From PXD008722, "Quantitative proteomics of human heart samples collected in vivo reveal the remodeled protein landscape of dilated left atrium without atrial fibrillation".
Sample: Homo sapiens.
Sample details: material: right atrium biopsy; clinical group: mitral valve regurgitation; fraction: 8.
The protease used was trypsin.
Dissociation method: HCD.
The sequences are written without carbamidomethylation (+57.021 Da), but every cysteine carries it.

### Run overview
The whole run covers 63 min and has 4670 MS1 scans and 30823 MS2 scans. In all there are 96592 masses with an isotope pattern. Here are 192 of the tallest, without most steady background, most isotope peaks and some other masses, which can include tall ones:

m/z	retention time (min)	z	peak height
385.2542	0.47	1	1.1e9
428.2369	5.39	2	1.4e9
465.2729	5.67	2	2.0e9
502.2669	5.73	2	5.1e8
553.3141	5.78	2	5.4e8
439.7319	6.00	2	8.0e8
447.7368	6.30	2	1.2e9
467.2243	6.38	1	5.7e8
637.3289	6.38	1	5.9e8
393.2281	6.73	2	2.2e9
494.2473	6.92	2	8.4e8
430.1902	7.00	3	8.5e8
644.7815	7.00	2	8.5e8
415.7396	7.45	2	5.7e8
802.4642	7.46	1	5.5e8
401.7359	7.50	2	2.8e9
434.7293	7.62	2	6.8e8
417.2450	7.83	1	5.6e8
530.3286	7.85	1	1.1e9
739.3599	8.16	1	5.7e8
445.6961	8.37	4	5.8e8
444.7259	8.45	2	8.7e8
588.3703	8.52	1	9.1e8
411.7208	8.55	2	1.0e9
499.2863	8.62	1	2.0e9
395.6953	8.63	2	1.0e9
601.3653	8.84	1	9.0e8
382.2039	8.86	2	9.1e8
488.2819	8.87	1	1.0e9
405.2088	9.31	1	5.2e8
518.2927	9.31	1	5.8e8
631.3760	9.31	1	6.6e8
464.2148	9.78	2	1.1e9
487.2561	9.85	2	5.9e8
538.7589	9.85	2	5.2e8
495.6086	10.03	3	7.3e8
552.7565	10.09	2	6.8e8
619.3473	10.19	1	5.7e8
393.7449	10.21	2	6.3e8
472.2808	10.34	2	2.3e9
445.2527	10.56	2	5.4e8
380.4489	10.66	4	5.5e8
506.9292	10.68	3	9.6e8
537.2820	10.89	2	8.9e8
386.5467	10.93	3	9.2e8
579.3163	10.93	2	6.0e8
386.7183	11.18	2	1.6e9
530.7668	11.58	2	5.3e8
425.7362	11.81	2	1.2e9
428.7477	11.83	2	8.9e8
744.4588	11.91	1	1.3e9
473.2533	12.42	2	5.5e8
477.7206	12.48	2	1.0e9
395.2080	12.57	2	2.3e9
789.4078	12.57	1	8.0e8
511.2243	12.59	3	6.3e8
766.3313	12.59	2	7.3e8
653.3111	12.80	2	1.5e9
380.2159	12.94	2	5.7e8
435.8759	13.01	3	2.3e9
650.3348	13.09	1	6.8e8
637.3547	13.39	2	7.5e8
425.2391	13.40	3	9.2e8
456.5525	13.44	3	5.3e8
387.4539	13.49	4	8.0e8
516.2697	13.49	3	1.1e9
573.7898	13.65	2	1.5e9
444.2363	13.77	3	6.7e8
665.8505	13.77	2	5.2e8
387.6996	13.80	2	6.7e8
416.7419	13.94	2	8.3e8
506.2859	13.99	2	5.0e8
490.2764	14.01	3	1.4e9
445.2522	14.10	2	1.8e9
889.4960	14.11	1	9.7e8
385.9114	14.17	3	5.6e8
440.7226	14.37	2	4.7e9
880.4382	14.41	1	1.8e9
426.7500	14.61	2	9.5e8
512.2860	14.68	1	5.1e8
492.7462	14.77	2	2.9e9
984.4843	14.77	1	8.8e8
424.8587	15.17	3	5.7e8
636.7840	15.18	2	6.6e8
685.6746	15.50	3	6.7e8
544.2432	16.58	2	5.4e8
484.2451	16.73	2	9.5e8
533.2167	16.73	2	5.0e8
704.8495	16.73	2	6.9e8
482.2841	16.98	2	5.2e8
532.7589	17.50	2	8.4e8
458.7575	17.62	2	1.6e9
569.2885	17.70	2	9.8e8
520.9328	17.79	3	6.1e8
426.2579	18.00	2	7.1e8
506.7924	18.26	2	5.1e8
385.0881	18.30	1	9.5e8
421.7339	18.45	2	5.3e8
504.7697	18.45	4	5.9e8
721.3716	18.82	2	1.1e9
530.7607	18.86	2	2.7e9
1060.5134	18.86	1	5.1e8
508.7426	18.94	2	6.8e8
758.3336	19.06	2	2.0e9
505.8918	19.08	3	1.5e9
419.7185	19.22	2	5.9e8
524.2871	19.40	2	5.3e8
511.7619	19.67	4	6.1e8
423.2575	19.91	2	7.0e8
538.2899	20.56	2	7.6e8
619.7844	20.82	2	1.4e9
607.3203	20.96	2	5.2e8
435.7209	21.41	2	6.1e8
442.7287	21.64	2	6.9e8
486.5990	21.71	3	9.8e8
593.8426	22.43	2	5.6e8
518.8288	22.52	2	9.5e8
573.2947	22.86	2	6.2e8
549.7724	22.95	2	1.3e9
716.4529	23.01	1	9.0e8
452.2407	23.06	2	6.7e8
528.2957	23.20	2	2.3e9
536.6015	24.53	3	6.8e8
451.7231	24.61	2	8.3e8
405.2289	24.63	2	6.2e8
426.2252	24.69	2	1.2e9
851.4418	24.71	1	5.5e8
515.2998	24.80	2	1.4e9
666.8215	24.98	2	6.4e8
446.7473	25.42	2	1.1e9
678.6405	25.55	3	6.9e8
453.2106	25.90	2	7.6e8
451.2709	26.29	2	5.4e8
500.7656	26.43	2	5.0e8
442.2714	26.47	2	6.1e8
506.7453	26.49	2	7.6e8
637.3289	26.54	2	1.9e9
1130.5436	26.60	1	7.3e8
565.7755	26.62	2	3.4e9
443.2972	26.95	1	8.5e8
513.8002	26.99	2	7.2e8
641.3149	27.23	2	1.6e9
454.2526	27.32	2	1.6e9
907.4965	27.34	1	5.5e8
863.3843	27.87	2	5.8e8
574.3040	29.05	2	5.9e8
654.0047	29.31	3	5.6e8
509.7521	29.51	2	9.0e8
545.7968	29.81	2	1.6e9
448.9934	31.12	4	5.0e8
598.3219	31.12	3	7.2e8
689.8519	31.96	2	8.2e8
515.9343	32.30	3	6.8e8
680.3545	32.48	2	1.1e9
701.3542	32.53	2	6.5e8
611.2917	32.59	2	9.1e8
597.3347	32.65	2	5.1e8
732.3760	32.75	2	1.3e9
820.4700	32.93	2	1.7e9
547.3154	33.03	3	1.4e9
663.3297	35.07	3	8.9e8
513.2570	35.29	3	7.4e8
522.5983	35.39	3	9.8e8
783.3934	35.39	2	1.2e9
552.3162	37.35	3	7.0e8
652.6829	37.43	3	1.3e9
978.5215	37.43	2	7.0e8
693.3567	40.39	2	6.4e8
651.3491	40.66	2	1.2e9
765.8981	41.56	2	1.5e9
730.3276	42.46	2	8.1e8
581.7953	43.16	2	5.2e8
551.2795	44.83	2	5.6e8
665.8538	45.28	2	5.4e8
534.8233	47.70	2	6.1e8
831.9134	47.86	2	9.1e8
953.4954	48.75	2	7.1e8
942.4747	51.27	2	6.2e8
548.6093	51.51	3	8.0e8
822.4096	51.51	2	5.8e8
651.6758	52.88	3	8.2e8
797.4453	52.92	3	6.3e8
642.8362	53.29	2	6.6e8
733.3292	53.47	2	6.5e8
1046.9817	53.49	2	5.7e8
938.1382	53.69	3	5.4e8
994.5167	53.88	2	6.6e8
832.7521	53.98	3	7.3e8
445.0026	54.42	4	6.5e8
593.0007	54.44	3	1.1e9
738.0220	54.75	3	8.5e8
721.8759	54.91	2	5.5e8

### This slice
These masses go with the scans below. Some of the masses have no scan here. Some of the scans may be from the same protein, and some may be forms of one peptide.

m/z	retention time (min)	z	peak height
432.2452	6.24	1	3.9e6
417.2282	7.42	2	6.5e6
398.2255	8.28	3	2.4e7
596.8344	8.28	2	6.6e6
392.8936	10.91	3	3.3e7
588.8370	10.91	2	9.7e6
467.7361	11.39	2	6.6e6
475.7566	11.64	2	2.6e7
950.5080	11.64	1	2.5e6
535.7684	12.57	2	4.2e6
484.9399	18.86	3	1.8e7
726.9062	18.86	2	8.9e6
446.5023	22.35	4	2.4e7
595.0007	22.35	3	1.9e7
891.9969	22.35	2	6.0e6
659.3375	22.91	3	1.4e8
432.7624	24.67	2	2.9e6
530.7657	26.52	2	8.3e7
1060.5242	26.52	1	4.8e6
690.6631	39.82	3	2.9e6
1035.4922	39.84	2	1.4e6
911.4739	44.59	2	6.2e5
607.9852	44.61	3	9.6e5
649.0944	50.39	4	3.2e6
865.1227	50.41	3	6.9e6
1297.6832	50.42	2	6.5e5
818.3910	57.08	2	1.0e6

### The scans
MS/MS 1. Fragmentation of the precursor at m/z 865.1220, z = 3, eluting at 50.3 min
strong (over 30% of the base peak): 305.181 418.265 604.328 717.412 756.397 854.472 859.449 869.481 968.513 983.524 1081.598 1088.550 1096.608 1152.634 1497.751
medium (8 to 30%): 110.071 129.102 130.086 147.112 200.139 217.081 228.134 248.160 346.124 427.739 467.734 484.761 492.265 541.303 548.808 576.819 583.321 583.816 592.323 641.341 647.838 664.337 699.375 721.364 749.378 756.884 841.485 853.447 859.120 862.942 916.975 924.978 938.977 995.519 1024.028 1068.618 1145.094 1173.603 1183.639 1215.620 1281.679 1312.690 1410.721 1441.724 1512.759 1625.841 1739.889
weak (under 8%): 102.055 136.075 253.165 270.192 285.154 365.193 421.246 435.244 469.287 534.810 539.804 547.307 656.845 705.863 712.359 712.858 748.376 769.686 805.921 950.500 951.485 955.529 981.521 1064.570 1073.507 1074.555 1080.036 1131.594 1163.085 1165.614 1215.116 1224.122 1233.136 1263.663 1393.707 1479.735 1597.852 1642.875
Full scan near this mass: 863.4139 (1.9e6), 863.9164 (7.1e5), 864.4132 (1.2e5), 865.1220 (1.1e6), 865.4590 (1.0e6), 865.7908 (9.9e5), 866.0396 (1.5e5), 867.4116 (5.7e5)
Call: IRAQTEGINISEEALNHLGEIGTK
Assignment confidence: very high
Competing matches: n/a
Assignments: 983.524: b9, 859.449: prec-NH3+++, 968.513: y9, 869.481: b8, 604.328: y6, 1088.550: b20++, 717.412: y7, 756.397: b7, 305.181: y3, 1096.608: b10, 1081.598: y10, 1152.634: y11, 1497.751: y14, 854.472: y8, 418.265: y4, 938.977: b17++, 492.265: b9++, 548.808: b10++, 1281.679: y12, 1145.094: b21++, 859.120: prec-H2O+++, 147.112: y1, 699.375: b6, 1739.889: b16, 576.819: y11++, 129.102: y1-H2O, 1512.759: b14, 749.378: y14++, 1441.724: b13, 1410.721: y13, 721.364: b13++, 1312.690: b12, 995.519: b18++, 110.071: imm. H, 248.160: y2, 1068.618: a10, 1173.603: b22++, 1183.639: b11, 427.739: y8++, 130.086: y1-NH3, 541.303: y10++, 1625.841: b15, 484.761: y9++, 217.081: internal-SE, 647.838: b12-H2O++, 756.884: b14++, 346.124: internal-SEE, 1024.028: b19++, 841.485: a8, 1215.620: b23-NH3++, 592.323: b11++, 641.341: y12++, 228.134: internal-IN, 583.816: b11-NH3++, 583.321: b11-H2O++, 200.139: internal-IN-CO, 862.942: y16++, 253.165: b2-NH3, 469.287: b4, 1224.122: b23++, 1479.735: y14-H2O, 547.307: y5, 705.863: y13++, 435.244: b8++, 1263.663: y12-H2O, 1080.036: b20-NH3++, 951.485: y9-NH3, 656.845: b12++, 1215.116: b23-H2O++, 1064.570: y10-NH3, 712.858: b13-NH3++, 712.359: b13-H2O++, 805.921: y15++, 270.192: b2, 102.055: imm. E, 365.193: internal-LNH, 748.376: b14-NH3++, 955.529: a9, 285.154: internal-GIN, 950.500: y9-H2O, 1597.852: a15, 539.804: b10-H2O++

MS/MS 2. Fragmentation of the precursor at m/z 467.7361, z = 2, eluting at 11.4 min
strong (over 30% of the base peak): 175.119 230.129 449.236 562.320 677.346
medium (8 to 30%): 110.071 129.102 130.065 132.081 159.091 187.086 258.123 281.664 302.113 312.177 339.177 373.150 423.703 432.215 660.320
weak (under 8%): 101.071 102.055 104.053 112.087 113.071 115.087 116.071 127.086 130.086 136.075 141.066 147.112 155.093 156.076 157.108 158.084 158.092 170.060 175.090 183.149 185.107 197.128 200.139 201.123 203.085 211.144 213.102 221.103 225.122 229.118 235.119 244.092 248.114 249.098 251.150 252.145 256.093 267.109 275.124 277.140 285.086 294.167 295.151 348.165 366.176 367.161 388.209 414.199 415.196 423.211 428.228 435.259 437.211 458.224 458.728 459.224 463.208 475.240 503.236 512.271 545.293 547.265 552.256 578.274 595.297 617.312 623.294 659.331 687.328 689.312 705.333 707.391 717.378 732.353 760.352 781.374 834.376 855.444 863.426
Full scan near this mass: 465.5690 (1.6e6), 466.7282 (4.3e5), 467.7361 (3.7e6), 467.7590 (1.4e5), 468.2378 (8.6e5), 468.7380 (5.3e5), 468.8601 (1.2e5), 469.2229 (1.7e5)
Call: AWDLHHR
Assignment confidence: very high
Competing matches: n/a
Assignments: 677.346: y5, 562.320: y4, 449.236: y3, 230.129: a2, 175.119: y1, 312.177: y2, 110.071: imm. H, 373.150: b3, 258.123: b2, 432.215: y6++, 423.703: y6-NH3++, 159.091: imm. W, 339.177: y5++, 660.320: y5-NH3, 302.113: internal-WD, 281.664: y4++, 863.426: y6, 295.151: y2-NH3, 366.176: internal-DLH, 201.123: internal-DL-CO, 595.297: a5, 112.087: imm. R-NH3, 275.124: internal-HH, 251.150: internal-LH, 623.294: b5, 158.092: y1-NH3, 458.728: prec-H2O++, 732.353: a6, 503.236: internal-DLHH, 545.293: y4-NH3, 659.331: y5-H2O, 294.167: y2-H2O, 459.224: prec-NH3++, 415.196: internal-WDL, 229.118: internal-DL, 388.209: internal-LHH, 423.211: y6-H2O++, 157.108: y1-H2O, 552.256: internal-WDLH, 760.352: b6

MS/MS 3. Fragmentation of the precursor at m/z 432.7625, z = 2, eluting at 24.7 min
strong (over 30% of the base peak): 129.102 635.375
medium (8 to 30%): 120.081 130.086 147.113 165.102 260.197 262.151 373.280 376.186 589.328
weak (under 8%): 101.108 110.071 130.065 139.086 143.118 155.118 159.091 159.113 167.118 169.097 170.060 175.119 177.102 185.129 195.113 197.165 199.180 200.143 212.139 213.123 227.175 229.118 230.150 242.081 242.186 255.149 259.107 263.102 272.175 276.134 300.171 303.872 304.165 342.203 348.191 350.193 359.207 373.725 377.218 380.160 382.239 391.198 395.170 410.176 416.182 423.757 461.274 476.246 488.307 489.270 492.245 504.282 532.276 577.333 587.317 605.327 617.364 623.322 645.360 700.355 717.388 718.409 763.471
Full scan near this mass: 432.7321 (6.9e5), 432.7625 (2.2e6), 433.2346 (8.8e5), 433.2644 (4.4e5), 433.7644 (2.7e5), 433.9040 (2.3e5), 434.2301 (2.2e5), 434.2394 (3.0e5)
Call: TKFDLLK
Assignment confidence: very high
Competing matches: n/a
Assignments: 129.102: y1-H2O, 635.375: y5, 120.081: imm. F, 376.186: internal-FDL, 147.113: y1, 130.086: y1-NH3, 260.197: y2, 373.280: y3, 263.102: internal-FD, 488.307: y4, 230.150: b2, 373.725: y6-NH3++, 382.239: y6++, 763.471: y6, 212.139: b2-H2O, 605.327: b5, 492.245: b4, 617.364: y5-H2O, 489.270: internal-FDLL, 377.218: b3, 242.186: y2-H2O, 229.118: internal-DL, 199.180: internal-LL-CO, 587.317: b5-H2O, 342.203: internal-DLL, 213.123: b2-NH3, 504.282: internal-KFDL, 423.757: prec-H2O++, 359.207: b3-H2O, 718.409: b6, 101.108: imm. K, 227.175: internal-LL, 391.198: internal-KFD, 577.333: a5

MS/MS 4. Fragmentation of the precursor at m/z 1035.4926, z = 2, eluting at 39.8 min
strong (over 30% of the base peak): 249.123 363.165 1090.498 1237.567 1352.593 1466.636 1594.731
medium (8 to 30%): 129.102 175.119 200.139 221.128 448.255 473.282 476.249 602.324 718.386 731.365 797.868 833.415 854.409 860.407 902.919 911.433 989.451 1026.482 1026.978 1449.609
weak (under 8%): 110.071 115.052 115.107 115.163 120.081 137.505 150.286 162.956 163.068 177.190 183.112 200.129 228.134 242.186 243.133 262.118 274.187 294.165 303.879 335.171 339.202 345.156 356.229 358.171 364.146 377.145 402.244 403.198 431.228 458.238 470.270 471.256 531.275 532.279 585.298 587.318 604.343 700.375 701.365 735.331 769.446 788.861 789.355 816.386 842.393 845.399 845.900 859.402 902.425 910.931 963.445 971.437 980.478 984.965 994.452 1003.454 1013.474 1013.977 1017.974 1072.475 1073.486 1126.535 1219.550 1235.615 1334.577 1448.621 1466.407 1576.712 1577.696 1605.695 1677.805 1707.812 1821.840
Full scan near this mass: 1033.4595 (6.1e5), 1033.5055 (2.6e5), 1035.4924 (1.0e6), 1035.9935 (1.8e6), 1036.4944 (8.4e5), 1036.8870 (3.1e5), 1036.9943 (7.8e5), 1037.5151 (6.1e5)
Call: TFNIKNDFTEEEEAQVR
Assignment confidence: very high
Competing matches: n/a
Assignments: 1466.636: y12, 363.165: b3, 1594.731: y13, 1352.593: y11, 1237.567: y10, 1090.498: y9, 249.123: b2, 1026.978: prec-NH3++, 797.868: y13++, 221.128: a2, 200.139: internal-NI-CO, 860.407: y7, 989.451: y8, 448.255: a4, 476.249: b4, 731.365: y6, 911.433: y15++, 175.119: y1, 473.282: y4, 602.324: y5, 1449.609: y12-NH3, 1026.482: prec-H2O++, 718.386: b6, 833.415: b7, 854.409: y14++, 902.919: y15-NH3++, 228.134: internal-NI, 242.186: internal-IK, 701.365: b6-NH3, 262.118: internal-FN, 1707.812: y14, 335.171: a3, 402.244: y3, 1577.696: y13-NH3, 789.355: y13-NH3++, 984.965: y16++, 274.187: y2, 971.437: y8-H2O, 1576.712: y13-H2O, 587.318: b5-NH3, 358.171: internal-KND, 120.081: imm. F, 1448.621: y12-H2O, 845.900: y14-NH3++, 585.298: y5-NH3, 980.478: b8, 700.375: b6-H2O, 458.238: b4-H2O, 816.386: b7-NH3, 1334.577: y11-H2O, 356.229: internal-NIK, 788.861: y13-H2O++, 604.343: b5, 845.399: y14-H2O++, 345.156: b3-H2O, 471.256: internal-IKND, 842.393: y7-H2O, 377.145: internal-NDF, 1219.550: y10-H2O, 470.270: internal-NIKN, 364.146: internal-DFT, 902.425: y15-H2O++

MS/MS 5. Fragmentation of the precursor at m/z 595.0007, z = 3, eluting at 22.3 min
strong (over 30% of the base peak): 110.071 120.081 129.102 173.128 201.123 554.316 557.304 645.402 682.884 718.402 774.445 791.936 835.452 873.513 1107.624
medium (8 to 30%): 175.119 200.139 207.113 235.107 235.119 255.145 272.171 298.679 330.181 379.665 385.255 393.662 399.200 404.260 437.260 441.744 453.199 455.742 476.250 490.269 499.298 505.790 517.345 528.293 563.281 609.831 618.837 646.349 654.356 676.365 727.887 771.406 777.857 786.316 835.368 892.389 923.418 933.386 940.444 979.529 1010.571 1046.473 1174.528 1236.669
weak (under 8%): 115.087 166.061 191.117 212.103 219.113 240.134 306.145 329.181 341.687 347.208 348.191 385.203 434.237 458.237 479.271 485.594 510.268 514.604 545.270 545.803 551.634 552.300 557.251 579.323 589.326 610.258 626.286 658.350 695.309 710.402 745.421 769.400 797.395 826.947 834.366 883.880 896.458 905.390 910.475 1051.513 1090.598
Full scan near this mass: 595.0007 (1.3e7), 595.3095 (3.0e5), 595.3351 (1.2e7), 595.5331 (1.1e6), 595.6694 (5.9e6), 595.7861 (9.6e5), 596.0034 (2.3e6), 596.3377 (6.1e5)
Call: ISFAKEPHVEQITRK
Assignment confidence: very high
Competing matches: n/a
Assignments: 554.316: y9++, 1107.624: y9, 120.081: imm. F, 835.452: y14++, 774.445: y6, 718.402: y12++, 557.304: y14+++, 791.936: y13++, 873.513: y7, 129.102: y1-H2O, 682.884: y11++, 110.071: imm. H, 173.128: a2, 201.123: b2, 645.402: y5, 528.293: y13+++, 207.113: internal-SF-CO, 505.790: y8++, 499.298: internal-QITR, 618.837: y10++, 609.831: y10-H2O++, 476.250: internal-FAKE, 676.365: b6, 235.119: internal-PH, 330.181: b3-H2O, 200.139: internal-AK, 455.742: b8++, 1236.669: y10, 235.107: internal-SF, 517.345: y4, 404.260: y3, 1010.571: y8, 437.260: y7++, 910.475: b8, 329.181: internal-AKE, 306.145: internal-SFA, 191.117: internal-FA-CO, 434.237: internal-SFAK, 347.208: internal-FAK, 1090.598: y9-NH3, 219.113: internal-FA, 658.350: b6-H2O, 589.326: prec-NH3+++, 826.947: y14-NH3++, 479.271: y12+++, 348.191: b3, 545.803: y9-NH3++

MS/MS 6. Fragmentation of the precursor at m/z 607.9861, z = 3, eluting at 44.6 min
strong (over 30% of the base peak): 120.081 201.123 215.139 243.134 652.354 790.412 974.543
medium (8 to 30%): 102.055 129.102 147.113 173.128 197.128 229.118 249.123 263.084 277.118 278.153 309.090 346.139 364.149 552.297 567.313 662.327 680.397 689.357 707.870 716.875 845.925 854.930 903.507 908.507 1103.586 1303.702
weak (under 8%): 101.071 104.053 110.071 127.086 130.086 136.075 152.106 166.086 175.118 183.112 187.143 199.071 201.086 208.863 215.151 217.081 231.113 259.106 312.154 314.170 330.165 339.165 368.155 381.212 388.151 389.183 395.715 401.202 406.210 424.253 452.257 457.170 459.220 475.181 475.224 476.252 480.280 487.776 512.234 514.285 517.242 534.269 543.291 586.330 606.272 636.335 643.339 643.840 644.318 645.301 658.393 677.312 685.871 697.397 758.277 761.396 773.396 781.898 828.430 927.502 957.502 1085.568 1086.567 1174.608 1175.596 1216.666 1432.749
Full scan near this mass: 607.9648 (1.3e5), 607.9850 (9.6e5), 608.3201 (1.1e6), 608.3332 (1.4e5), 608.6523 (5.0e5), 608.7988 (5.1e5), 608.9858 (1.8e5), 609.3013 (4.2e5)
Call: LEFESLEALKQQQMK
Assignment confidence: very high
Competing matches: n/a
Assignments: 215.139: a2, 243.134: b2, 120.081: imm. F, 652.354: y11++, 201.123: internal-SL, 974.543: y8, 249.123: internal-EF-CO, 129.102: y1-H2O, 277.118: internal-EF, 1103.586: y9, 662.327: y5, 716.875: y12++, 903.507: y7, 102.055: imm. E, 147.113: y1, 1303.702: y11, 854.930: y14++, 364.149: internal-FES, 278.153: y2, 173.128: internal-SL-CO, 845.925: y14-H2O++, 707.870: y12-H2O++, 346.139: internal-FES-H2O, 552.297: y9++, 130.086: y1-NH3, 534.269: y4, 330.165: internal-ESL, 645.301: y5-NH3, 101.071: imm. Q, 1216.666: y10, 781.898: y13-NH3++, 312.154: internal-ESL-H2O, 406.210: y3, 487.776: y8++, 259.106: internal-EF-H2O, 643.840: y11-NH3++, 401.202: internal-SLEA, 773.396: y6-NH3, 104.053: imm. M, 199.071: internal-ES-H2O, 543.291: y9-H2O++, 1086.567: y9-NH3, 217.081: internal-ES, 452.257: y7++, 1085.568: y9-H2O, 314.170: internal-LEA, 389.183: y3-NH3, 606.272: b5, 183.112: internal-SL-H2O, 1432.749: y12, 517.242: y4-NH3, 201.086: internal-EA, 395.715: y6++

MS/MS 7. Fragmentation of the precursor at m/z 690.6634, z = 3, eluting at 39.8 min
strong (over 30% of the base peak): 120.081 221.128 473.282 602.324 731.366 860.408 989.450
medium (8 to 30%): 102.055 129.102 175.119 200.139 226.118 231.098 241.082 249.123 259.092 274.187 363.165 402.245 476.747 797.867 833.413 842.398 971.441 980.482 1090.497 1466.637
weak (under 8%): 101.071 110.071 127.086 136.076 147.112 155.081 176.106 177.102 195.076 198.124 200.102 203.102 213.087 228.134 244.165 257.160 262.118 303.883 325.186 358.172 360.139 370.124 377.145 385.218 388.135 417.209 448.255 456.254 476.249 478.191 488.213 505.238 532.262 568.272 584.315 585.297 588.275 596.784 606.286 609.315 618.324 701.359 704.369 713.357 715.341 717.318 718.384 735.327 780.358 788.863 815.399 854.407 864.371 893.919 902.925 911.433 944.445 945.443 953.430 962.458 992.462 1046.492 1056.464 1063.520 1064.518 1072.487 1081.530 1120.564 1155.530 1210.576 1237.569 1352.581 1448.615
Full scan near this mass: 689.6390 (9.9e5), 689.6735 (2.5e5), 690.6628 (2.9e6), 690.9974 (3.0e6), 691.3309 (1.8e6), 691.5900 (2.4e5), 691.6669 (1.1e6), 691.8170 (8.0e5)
The same neutral mass as scan 4, at another charge and at about the same time. The peaks in common include that scan's y7, y8, y9, y10, y12, y13++, y14++ and y15++.
Call: TFNIKNDFTEEEEAQVR
Assignment confidence: very high
Competing matches: n/a
Assignments: 221.128: a2, 860.408: y7, 731.366: y6, 602.324: y5, 473.282: y4, 120.081: imm. F, 989.450: y8, 249.123: b2, 175.119: y1, 102.055: imm. E, 1090.497: y9, 833.413: b7, 363.165: b3, 402.245: y3, 274.187: y2, 241.082: internal-EE-H2O, 842.398: y7-H2O, 971.441: y8-H2O, 200.139: internal-NI-CO, 231.098: internal-TE, 797.867: y13++, 980.482: b8, 259.092: internal-EE, 1466.637: y12, 476.249: b4, 585.297: y5-NH3, 101.071: imm. Q, 203.102: internal-TE-CO, 713.357: y6-H2O, 213.087: internal-TE-H2O, 1064.518: b9-H2O iso1, 1081.530: b9, 1237.569: y10, 1063.520: b9-H2O, 448.255: a4, 228.134: internal-NI, 584.315: y5-H2O, 911.433: y15++, 505.238: internal-KNDF, 370.124: internal-EEE-H2O, 1210.576: b10, 788.863: y13-H2O++, 815.399: b7-H2O, 377.145: internal-NDF, 385.218: y3-NH3, 1072.487: y9-H2O, 456.254: y4-NH3, 358.172: internal-KND, 902.925: y15-NH3++, 417.209: b7++, 200.102: internal-AQ, 262.118: internal-FN, 257.160: y2-NH3, 596.784: b10-H2O++, 360.139: internal-TEE, 701.359: b6-NH3, 854.407: y14++, 718.384: b6, 1448.615: y12-H2O, 532.262: b9-H2O++, 478.191: internal-NDFT, 388.135: internal-EEE

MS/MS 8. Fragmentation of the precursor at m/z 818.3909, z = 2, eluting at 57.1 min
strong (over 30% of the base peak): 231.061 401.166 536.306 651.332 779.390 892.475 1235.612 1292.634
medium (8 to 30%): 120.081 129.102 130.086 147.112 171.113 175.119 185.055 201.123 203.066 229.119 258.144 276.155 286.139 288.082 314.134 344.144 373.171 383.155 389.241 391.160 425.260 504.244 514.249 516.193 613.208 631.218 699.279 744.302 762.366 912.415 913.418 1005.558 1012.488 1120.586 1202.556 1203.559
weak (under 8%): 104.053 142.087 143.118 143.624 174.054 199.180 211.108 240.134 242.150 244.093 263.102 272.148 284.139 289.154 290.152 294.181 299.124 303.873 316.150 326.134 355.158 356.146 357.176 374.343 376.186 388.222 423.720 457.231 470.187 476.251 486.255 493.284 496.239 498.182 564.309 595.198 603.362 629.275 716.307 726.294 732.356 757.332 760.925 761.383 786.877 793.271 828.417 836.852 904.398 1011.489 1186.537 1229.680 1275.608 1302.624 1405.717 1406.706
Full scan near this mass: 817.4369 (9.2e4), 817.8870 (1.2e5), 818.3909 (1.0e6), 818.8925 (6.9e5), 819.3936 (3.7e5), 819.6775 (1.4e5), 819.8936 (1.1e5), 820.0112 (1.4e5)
Call: DDLGDDLLQDFIEK
Assignment confidence: very high
Competing matches: n/a
Assignments: 1292.634: y11, 892.475: y7, 779.390: y6, 231.061: b2, 651.332: y5, 536.306: y4, 401.166: b4, 1235.612: y10, 276.155: y2, 1120.586: y9, 1005.558: y8, 147.112: y1, 258.144: y2-H2O, 762.366: y6-NH3, 344.144: b3, 120.081: imm. F, 203.066: a2, 389.241: y3, 288.082: internal-GDD, 613.208: b6-H2O, 286.139: internal-DLG, 631.218: b6, 129.102: y1-H2O, 516.193: b5, 744.302: b7, 391.160: internal-QDF, 373.171: a4, 130.086: y1-NH3, 504.244: internal-LQDF, 383.155: b4-H2O, 171.113: internal-LG, 201.123: internal-DL-CO, 229.119: internal-DL, 376.186: internal-DFI, 716.307: a7, 326.134: b3-H2O, 761.383: y6-H2O, 316.150: a3, 498.182: b5-H2O, 726.294: b7-H2O, 1275.608: y11-NH3, 263.102: internal-DF, 357.176: internal-LQD, 1405.717: y12, 244.093: internal-QD, 242.150: internal-LQ, 143.118: internal-LG-CO, 457.231: internal-DDLL

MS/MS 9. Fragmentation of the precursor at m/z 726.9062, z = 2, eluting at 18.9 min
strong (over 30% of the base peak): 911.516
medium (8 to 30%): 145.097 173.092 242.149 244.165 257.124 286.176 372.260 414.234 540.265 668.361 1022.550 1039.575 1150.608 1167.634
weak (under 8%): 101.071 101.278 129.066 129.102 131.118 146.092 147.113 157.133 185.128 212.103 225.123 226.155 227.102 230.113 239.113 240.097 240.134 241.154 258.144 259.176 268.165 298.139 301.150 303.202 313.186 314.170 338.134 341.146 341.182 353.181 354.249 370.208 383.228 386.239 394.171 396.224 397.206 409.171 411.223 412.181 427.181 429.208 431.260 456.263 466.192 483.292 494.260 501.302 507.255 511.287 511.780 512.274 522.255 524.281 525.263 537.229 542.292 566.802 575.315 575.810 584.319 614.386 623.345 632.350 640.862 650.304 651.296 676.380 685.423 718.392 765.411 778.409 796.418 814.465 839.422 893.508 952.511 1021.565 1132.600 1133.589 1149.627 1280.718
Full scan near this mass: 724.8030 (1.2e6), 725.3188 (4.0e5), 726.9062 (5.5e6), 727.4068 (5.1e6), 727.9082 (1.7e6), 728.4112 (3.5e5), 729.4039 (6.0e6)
Call: TALQQPEAIEKPK
Assignment confidence: very high
Competing matches: n/a
Assignments: 911.516: y8, 173.092: b2, 242.149: internal-LQ, 1022.550: y9-NH3, 1039.575: y9, 668.361: internal-PEAIEK, 244.165: y2, 286.176: b3, 414.234: b4, 540.265: internal-PEAIE, 257.124: internal-QQ, 1167.634: y10, 145.097: a2, 372.260: y3, 1150.608: y10-NH3, 542.292: b5, 101.071: imm. Q, 575.810: y10-NH3++, 370.208: internal-LQQ, 298.139: internal-PEA, 685.423: y6, 575.315: y10-H2O++, 501.302: y4, 411.223: internal-PEAI, 129.102: y1-H2O, 1021.565: y9-H2O, 511.287: y9-H2O++, 640.862: y11++, 511.780: y9-NH3++, 456.263: y8++, 614.386: y5, 524.281: b5-H2O, 1280.718: y11, 226.155: y2-H2O, 240.134: internal-EK-H2O, 814.465: y7, 893.508: y8-H2O, 396.224: b4-H2O, 227.102: internal-PE, 268.165: b3-H2O, 147.113: y1, 313.186: internal-ALQ, 185.128: internal-AL, 525.263: b5-NH3, 386.239: a4, 258.144: internal-EK, 157.133: internal-AL-CO, 397.206: b4-NH3, 718.392: prec-NH3++, 1149.627: y10-H2O, 584.319: y10++, 483.292: y4-H2O, 676.380: y12++, 314.170: internal-EAI, 632.350: y11-NH3++, 839.422: b8, 952.511: b9, 354.249: y3-H2O

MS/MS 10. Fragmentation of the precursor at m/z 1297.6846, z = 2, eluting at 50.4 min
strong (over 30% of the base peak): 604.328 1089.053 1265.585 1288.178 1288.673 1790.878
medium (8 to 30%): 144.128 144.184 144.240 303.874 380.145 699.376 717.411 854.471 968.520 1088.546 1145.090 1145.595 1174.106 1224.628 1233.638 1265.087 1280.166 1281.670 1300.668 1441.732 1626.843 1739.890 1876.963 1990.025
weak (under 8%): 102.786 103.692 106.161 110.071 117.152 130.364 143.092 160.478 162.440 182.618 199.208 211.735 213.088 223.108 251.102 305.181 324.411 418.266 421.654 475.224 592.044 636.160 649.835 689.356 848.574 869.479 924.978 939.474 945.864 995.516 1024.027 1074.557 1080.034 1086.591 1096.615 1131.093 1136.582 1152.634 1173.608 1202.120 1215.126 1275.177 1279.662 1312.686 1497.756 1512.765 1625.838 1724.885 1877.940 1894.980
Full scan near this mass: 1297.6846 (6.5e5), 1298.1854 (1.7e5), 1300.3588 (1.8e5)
Call: IRAQTEGINISEEALNHLGEIGTK picked at isotope +1
Assignment confidence: very high
Competing matches: n/a
Assignments: 1288.673: prec-NH3++, 1288.178: prec-H2O++, 604.328: y6, 1089.053: b20++ iso1, 1145.595: b21++ iso1, 1088.546: b20++, 699.376: b6, 1145.090: b21++, 1739.890: b16, 1174.106: b22++ iso1, 854.471: y8, 717.411: y7, 1626.843: b15 iso1, 968.520: y9, 1281.670: y12, 1990.025: b18, 1441.732: b13, 1876.963: b17, 995.516: b18++, 1625.838: b15, 1312.686: b12, 1096.615: b10, 418.266: y4, 939.474: y18-NH3++, 1877.940: y18-NH3, 1173.608: b22++, 1152.634: y11, 1080.034: b20-NH3++, 1136.582: b21-NH3++, 1512.765: b14, 1894.980: y18, 1024.027: b19++, 1215.126: b23-H2O++, 1497.756: y14, 869.479: b8, 305.181: y3, 110.071: imm. H, 1724.885: y16

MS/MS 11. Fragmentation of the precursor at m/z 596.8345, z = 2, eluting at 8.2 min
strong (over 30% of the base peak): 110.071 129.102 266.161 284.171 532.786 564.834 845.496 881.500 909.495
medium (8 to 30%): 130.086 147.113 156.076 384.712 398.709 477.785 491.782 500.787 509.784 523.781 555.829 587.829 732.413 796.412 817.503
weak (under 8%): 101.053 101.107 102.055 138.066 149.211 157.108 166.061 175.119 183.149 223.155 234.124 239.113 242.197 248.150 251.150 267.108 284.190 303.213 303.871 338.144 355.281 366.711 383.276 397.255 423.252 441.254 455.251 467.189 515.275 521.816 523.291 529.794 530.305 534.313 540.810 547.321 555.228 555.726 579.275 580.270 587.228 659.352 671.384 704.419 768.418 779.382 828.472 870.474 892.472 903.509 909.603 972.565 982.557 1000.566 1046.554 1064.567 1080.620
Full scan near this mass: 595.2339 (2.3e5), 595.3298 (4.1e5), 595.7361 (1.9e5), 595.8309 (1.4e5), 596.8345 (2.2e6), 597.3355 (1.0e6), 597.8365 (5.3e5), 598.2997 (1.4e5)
Call: RILM(ox)EHIHK
Assignment confidence: very high
Competing matches: n/a
Assignments: 564.834: prec-CH4SO++, 110.071: imm. H, 909.495: b7, 284.171: y2, 845.496: b7-CH4SO, 881.500: a7, 129.102: y1-H2O, 266.161: y2-H2O, 523.781: b8++, 587.829: prec-H2O++, 398.709: b6++, 796.412: b6, 147.113: y1, 732.413: b6-CH4SO, 130.086: y1-NH3, 659.352: b5, 397.255: y3, 267.108: internal-EH, 1046.554: b8, 982.557: b8-CH4SO, 455.251: b7++, 251.150: internal-HI, 242.197: a2, 892.472: b7-NH3, 534.313: y4, 239.113: internal-EH-CO, 768.418: a6, 223.155: internal-HI-CO, 102.055: imm. E, 355.281: a3, 779.382: b6-NH3, 101.107: imm. K, 383.276: b3, 972.565: y8-CH4SO

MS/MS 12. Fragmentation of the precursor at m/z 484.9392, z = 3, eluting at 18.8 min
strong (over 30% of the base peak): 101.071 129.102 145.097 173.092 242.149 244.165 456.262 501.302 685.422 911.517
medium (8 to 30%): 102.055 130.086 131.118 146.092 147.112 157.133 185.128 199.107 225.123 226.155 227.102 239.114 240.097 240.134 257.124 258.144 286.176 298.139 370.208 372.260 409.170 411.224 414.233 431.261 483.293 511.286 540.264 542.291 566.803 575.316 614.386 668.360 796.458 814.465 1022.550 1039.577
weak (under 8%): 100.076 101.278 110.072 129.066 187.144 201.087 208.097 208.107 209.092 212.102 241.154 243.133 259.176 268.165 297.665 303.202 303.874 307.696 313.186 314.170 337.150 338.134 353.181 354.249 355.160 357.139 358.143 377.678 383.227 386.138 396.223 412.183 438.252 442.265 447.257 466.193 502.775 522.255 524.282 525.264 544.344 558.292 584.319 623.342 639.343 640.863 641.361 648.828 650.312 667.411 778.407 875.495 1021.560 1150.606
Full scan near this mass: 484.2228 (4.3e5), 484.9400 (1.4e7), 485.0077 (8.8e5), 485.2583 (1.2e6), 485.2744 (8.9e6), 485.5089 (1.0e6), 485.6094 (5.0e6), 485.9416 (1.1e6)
Same neutral mass as scan 9, at another charge and at about the same time. Recurring here: scan 9's y5, y6, y7, y8, y8++, y9, y10++ and y11++.
Call: TALQQPEAIEKPK
Assignment confidence: very high
Competing matches: n/a
Assignments: 145.097: a2, 911.517: y8, 173.092: b2, 129.102: y1-H2O, 685.422: y6, 242.149: y4-H2O++, 244.165: y2, 501.302: y4, 101.071: imm. Q, 456.262: y8++, 614.386: y5, 227.102: internal-PE, 542.291: b5, 511.286: y9-H2O++, 372.260: y3, 240.134: internal-EK-H2O, 257.124: internal-QQ, 814.465: y7, 157.133: internal-AL-CO, 414.233: b4, 199.107: internal-PE-CO, 298.139: internal-PEA, 668.360: internal-PEAIEK, 286.176: b3, 1022.550: y9-NH3, 370.208: internal-LQQ, 540.264: internal-PEAIE, 185.128: internal-AL, 226.155: y2-H2O, 575.316: y10-H2O++, 147.112: y1, 102.055: imm. E, 225.123: internal-IE-H2O, 1039.577: y9, 130.086: y1-NH3, 258.144: internal-EK, 411.224: internal-PEAI, 796.458: y7-H2O, 483.293: y4-H2O, 524.282: b5-H2O, 525.264: b5-NH3, 314.170: internal-EAI, 209.092: internal-PE-H2O, 1021.560: y9-H2O, 268.165: b3-H2O, 201.087: internal-EA, 313.186: internal-ALQ, 641.361: y11++ iso1, 640.863: y11++, 307.696: y5++, 447.257: y8-H2O++, 337.150: internal-QPE-H2O, 396.223: b4-H2O, 667.411: y6-H2O, 442.265: internal-AIEK, 584.319: y10++, 355.160: internal-QPE, 354.249: y3-H2O, 639.343: b6, 1150.606: y10-NH3, 243.133: internal-IE

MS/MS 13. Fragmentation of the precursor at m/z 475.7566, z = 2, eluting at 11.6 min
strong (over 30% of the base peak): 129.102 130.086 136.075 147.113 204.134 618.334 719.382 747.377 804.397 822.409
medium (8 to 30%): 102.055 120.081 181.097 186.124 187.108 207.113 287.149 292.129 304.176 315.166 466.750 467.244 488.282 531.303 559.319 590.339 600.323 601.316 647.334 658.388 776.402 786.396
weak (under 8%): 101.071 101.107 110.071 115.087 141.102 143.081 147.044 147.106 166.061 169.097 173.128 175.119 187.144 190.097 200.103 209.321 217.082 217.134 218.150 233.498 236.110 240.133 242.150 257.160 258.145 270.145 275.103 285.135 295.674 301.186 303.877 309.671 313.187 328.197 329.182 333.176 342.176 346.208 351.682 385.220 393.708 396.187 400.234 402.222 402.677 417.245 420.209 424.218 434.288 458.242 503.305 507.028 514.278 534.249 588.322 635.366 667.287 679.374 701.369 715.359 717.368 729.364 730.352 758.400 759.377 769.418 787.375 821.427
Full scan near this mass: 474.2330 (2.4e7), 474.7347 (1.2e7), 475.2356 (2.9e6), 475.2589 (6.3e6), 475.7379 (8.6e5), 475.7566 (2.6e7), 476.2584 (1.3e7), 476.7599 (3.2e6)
Call: FRLNSEGK
Assignment confidence: very high
Competing matches: n/a
Assignments: 204.134: y2, 747.377: b6, 129.102: y1-H2O, 719.382: a6, 804.397: b7, 147.113: y1, 130.086: y1-NH3, 618.334: b5, 186.124: y2-H2O, 120.081: imm. F, 776.402: a7, 287.149: b2-NH3, 590.339: a5, 102.055: imm. E, 531.303: b4, 466.750: prec-H2O++, 315.166: y3-H2O, 600.323: b5-H2O, 647.334: y6, 187.108: y2-NH3, 304.176: b2, 467.244: prec-NH3++, 420.209: y4, 729.364: b6-H2O, 101.107: imm. K, 393.708: y7-NH3++, 217.082: internal-SE, 333.176: y3, 503.305: a4, 730.352: b6-NH3, 787.375: b7-NH3, 534.249: y5, 402.222: y7++, 514.278: b4-NH3, 400.234: b3-NH3, 309.671: b5++

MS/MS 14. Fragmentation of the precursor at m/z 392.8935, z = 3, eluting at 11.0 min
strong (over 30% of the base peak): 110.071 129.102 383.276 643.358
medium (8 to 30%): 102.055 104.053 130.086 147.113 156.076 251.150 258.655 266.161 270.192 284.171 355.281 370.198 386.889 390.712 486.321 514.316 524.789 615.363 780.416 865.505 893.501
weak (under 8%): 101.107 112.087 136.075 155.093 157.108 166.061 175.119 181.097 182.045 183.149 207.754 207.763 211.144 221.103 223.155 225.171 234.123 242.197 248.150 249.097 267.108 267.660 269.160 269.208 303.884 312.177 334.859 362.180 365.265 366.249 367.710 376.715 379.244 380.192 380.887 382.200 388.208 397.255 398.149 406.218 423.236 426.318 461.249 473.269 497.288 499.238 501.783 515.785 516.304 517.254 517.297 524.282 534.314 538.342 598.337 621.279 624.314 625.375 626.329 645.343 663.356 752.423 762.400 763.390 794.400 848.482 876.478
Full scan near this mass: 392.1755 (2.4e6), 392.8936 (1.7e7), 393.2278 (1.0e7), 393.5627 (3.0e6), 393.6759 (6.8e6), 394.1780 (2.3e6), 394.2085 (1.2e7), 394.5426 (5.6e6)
Relative to scan 11, the neutral mass is about 16.00 Da lighter. The peaks in common include scan 11's b3, y1, y2, y3 and y4. Moved by the same mass, divided by the ion's charge: scan 11's b5 to 643.358, b6 to 780.416, b6++ to 390.712, b7 to 893.501, b8++ to 515.785.
Call: RILMEHIHK
Assignment confidence: very high
Competing matches: n/a
Assignments: 110.071: imm. H, 643.358: b5, 383.276: b3, 129.102: y1-H2O, 514.316: b4, 865.505: a7, 266.161: y2-H2O, 780.416: b6, 104.053: imm. M, 390.712: b6++, 893.501: b7, 251.150: internal-HI, 130.086: y1-NH3, 615.363: a5, 284.171: y2, 386.889: prec-H2O+++, 102.055: imm. E, 270.192: b2, 355.281: a3, 486.321: a4, 147.113: y1, 397.255: y3, 752.423: a6, 242.197: a2, 645.343: y5-H2O, 223.155: internal-HI-CO, 534.314: y4, 267.660: y4++, 663.356: y5, 380.192: internal-EHI, 379.244: y3-H2O, 501.783: y8-H2O++, 626.329: b5-NH3, 497.288: b4-NH3, 517.254: internal-EHIH, 267.108: internal-EH, 249.097: internal-EH-H2O, 388.208: internal-HIH, 876.478: b7-NH3, 382.200: b6-NH3++, 516.304: y4-H2O, 366.249: b3-NH3, 112.087: imm. R-NH3, 794.400: y6, 763.390: b6-NH3, 365.265: b3-H2O, 398.149: internal-MEH, 515.785: b8++, 362.180: internal-EHI-H2O, 101.107: imm. K, 762.400: b6-H2O

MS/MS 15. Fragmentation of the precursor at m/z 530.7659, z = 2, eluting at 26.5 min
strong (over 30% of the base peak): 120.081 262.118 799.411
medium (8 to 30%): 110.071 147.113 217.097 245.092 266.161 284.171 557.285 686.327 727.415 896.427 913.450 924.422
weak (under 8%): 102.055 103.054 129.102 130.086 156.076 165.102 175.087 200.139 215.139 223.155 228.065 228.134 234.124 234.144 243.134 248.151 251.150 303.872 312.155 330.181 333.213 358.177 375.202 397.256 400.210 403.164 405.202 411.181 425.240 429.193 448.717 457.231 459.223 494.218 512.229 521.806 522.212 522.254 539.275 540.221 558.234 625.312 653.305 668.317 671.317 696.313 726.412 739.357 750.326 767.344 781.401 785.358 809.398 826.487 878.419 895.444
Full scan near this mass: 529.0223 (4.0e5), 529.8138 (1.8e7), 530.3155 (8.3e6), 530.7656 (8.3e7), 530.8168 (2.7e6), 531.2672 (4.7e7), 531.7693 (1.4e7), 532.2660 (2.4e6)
Call: FNLECLHK
Assignment confidence: very high
Competing matches: n/a
Assignments: 120.081: imm. F, 262.118: b2, 799.411: y6, 686.327: y5, 284.171: y2, 557.285: y4, 913.450: y7, 245.092: b2-NH3, 110.071: imm. H, 266.161: y2-H2O, 896.427: y7-NH3, 147.113: y1, 668.317: y5-H2O, 234.124: a2, 130.086: y1-NH3, 129.102: y1-H2O, 200.139: internal-NL-CO, 397.256: y3, 411.181: internal-CLH, 403.164: internal-LEC, 522.254: prec-NH3++, 457.231: y7++, 781.401: y6-H2O, 400.210: y6++, 540.221: internal-ECLH, 251.150: internal-LH, 375.202: b3, 448.717: y7-NH3++, 539.275: y4-H2O, 228.134: internal-NL, 895.444: y7-H2O, 243.134: internal-LE, 215.139: internal-LE-CO, 223.155: internal-LH-CO, 358.177: b3-NH3, 102.055: imm. E

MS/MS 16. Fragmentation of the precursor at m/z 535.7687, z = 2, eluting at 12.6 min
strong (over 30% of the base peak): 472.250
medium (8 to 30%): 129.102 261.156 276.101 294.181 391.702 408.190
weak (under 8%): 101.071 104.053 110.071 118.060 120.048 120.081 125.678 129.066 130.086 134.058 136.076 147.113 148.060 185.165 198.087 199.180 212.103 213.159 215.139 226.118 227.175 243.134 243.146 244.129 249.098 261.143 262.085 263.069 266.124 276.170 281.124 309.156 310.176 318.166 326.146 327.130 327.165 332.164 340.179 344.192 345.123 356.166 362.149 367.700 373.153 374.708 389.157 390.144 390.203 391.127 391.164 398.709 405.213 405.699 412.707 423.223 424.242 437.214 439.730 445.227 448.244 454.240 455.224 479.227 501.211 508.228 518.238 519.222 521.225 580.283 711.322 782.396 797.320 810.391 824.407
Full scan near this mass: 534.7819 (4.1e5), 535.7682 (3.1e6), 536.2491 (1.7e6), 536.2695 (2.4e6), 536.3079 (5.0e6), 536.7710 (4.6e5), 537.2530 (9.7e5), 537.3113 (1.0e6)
Call: HQKGEMVLE
Assignment confidence: high
Competing matches: n/a
Assignments: 243.134: y2-H2O, 810.391: b7, 148.060: y1, 110.071: imm. H, 261.143: y2, 711.322: b6, 405.699: b7++, 266.124: b2, 580.283: b5, 356.166: b6++, 104.053: imm. M, 782.396: a7, 249.098: b2-NH3, 101.071: imm. Q

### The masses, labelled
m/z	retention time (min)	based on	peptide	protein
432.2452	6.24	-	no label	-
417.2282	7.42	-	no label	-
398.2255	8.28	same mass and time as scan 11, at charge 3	RILM(ox)EHIHK	RPL19
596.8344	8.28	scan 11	RILM(ox)EHIHK	RPL19
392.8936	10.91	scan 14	RILMEHIHK	RPL19
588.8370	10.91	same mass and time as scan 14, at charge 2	RILMEHIHK	RPL19
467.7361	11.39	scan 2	AWDLHHR	PDE1C
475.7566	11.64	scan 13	FRLNSEGK	THAP4
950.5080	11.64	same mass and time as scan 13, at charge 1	FRLNSEGK	THAP4
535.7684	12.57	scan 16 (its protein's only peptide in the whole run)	HQKGEMVLE	DEGS1 (rests on one peptide)
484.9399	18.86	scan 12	TALQQPEAIEKPK	PDE1C
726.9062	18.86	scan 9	TALQQPEAIEKPK	PDE1C
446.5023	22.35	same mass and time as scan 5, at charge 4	ISFAKEPHVEQITRK	THAP4
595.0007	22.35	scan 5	ISFAKEPHVEQITRK	THAP4
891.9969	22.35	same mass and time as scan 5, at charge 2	ISFAKEPHVEQITRK	THAP4
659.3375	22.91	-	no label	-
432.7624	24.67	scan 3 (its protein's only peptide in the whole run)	TKFDLLK	FASTKD5 (rests on one peptide)
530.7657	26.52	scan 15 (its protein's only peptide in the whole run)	FNLECLHK	INMT (rests on one peptide)
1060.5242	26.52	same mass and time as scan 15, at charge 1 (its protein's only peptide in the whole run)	FNLECLHK	INMT (rests on one peptide)
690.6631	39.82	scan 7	TFNIKNDFTEEEEAQVR	SKP1
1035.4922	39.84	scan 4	TFNIKNDFTEEEEAQVR	SKP1
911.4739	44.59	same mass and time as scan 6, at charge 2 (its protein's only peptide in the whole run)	LEFESLEALKQQQMK	ANO10 (rests on one peptide)
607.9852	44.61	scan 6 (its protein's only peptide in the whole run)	LEFESLEALKQQQMK	ANO10 (rests on one peptide)
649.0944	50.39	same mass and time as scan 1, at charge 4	IRAQTEGINISEEALNHLGEIGTK	RUVBL1
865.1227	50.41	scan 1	IRAQTEGINISEEALNHLGEIGTK	RUVBL1
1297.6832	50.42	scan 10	IRAQTEGINISEEALNHLGEIGTK picked at isotope +1	RUVBL1
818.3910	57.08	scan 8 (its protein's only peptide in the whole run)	DDLGDDLLQDFIEK	GIMAP8 (rests on one peptide)

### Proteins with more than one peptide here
- Scans 2, 9 and 12: 2 peptides of Dual specificity calcium/calmodulin-dependent 3',5'-cyclic nucleotide phosphodiesterase 1C (PDE1C, Q14123). These scans cover residues 354-366 and 383-389 of its 709 residues.
- Scans 5 and 13: 2 peptides of Peroxynitrite isomerase THAP4 (THAP4, Q8WY91). These scans cover residues 528-550 of its 577 residues.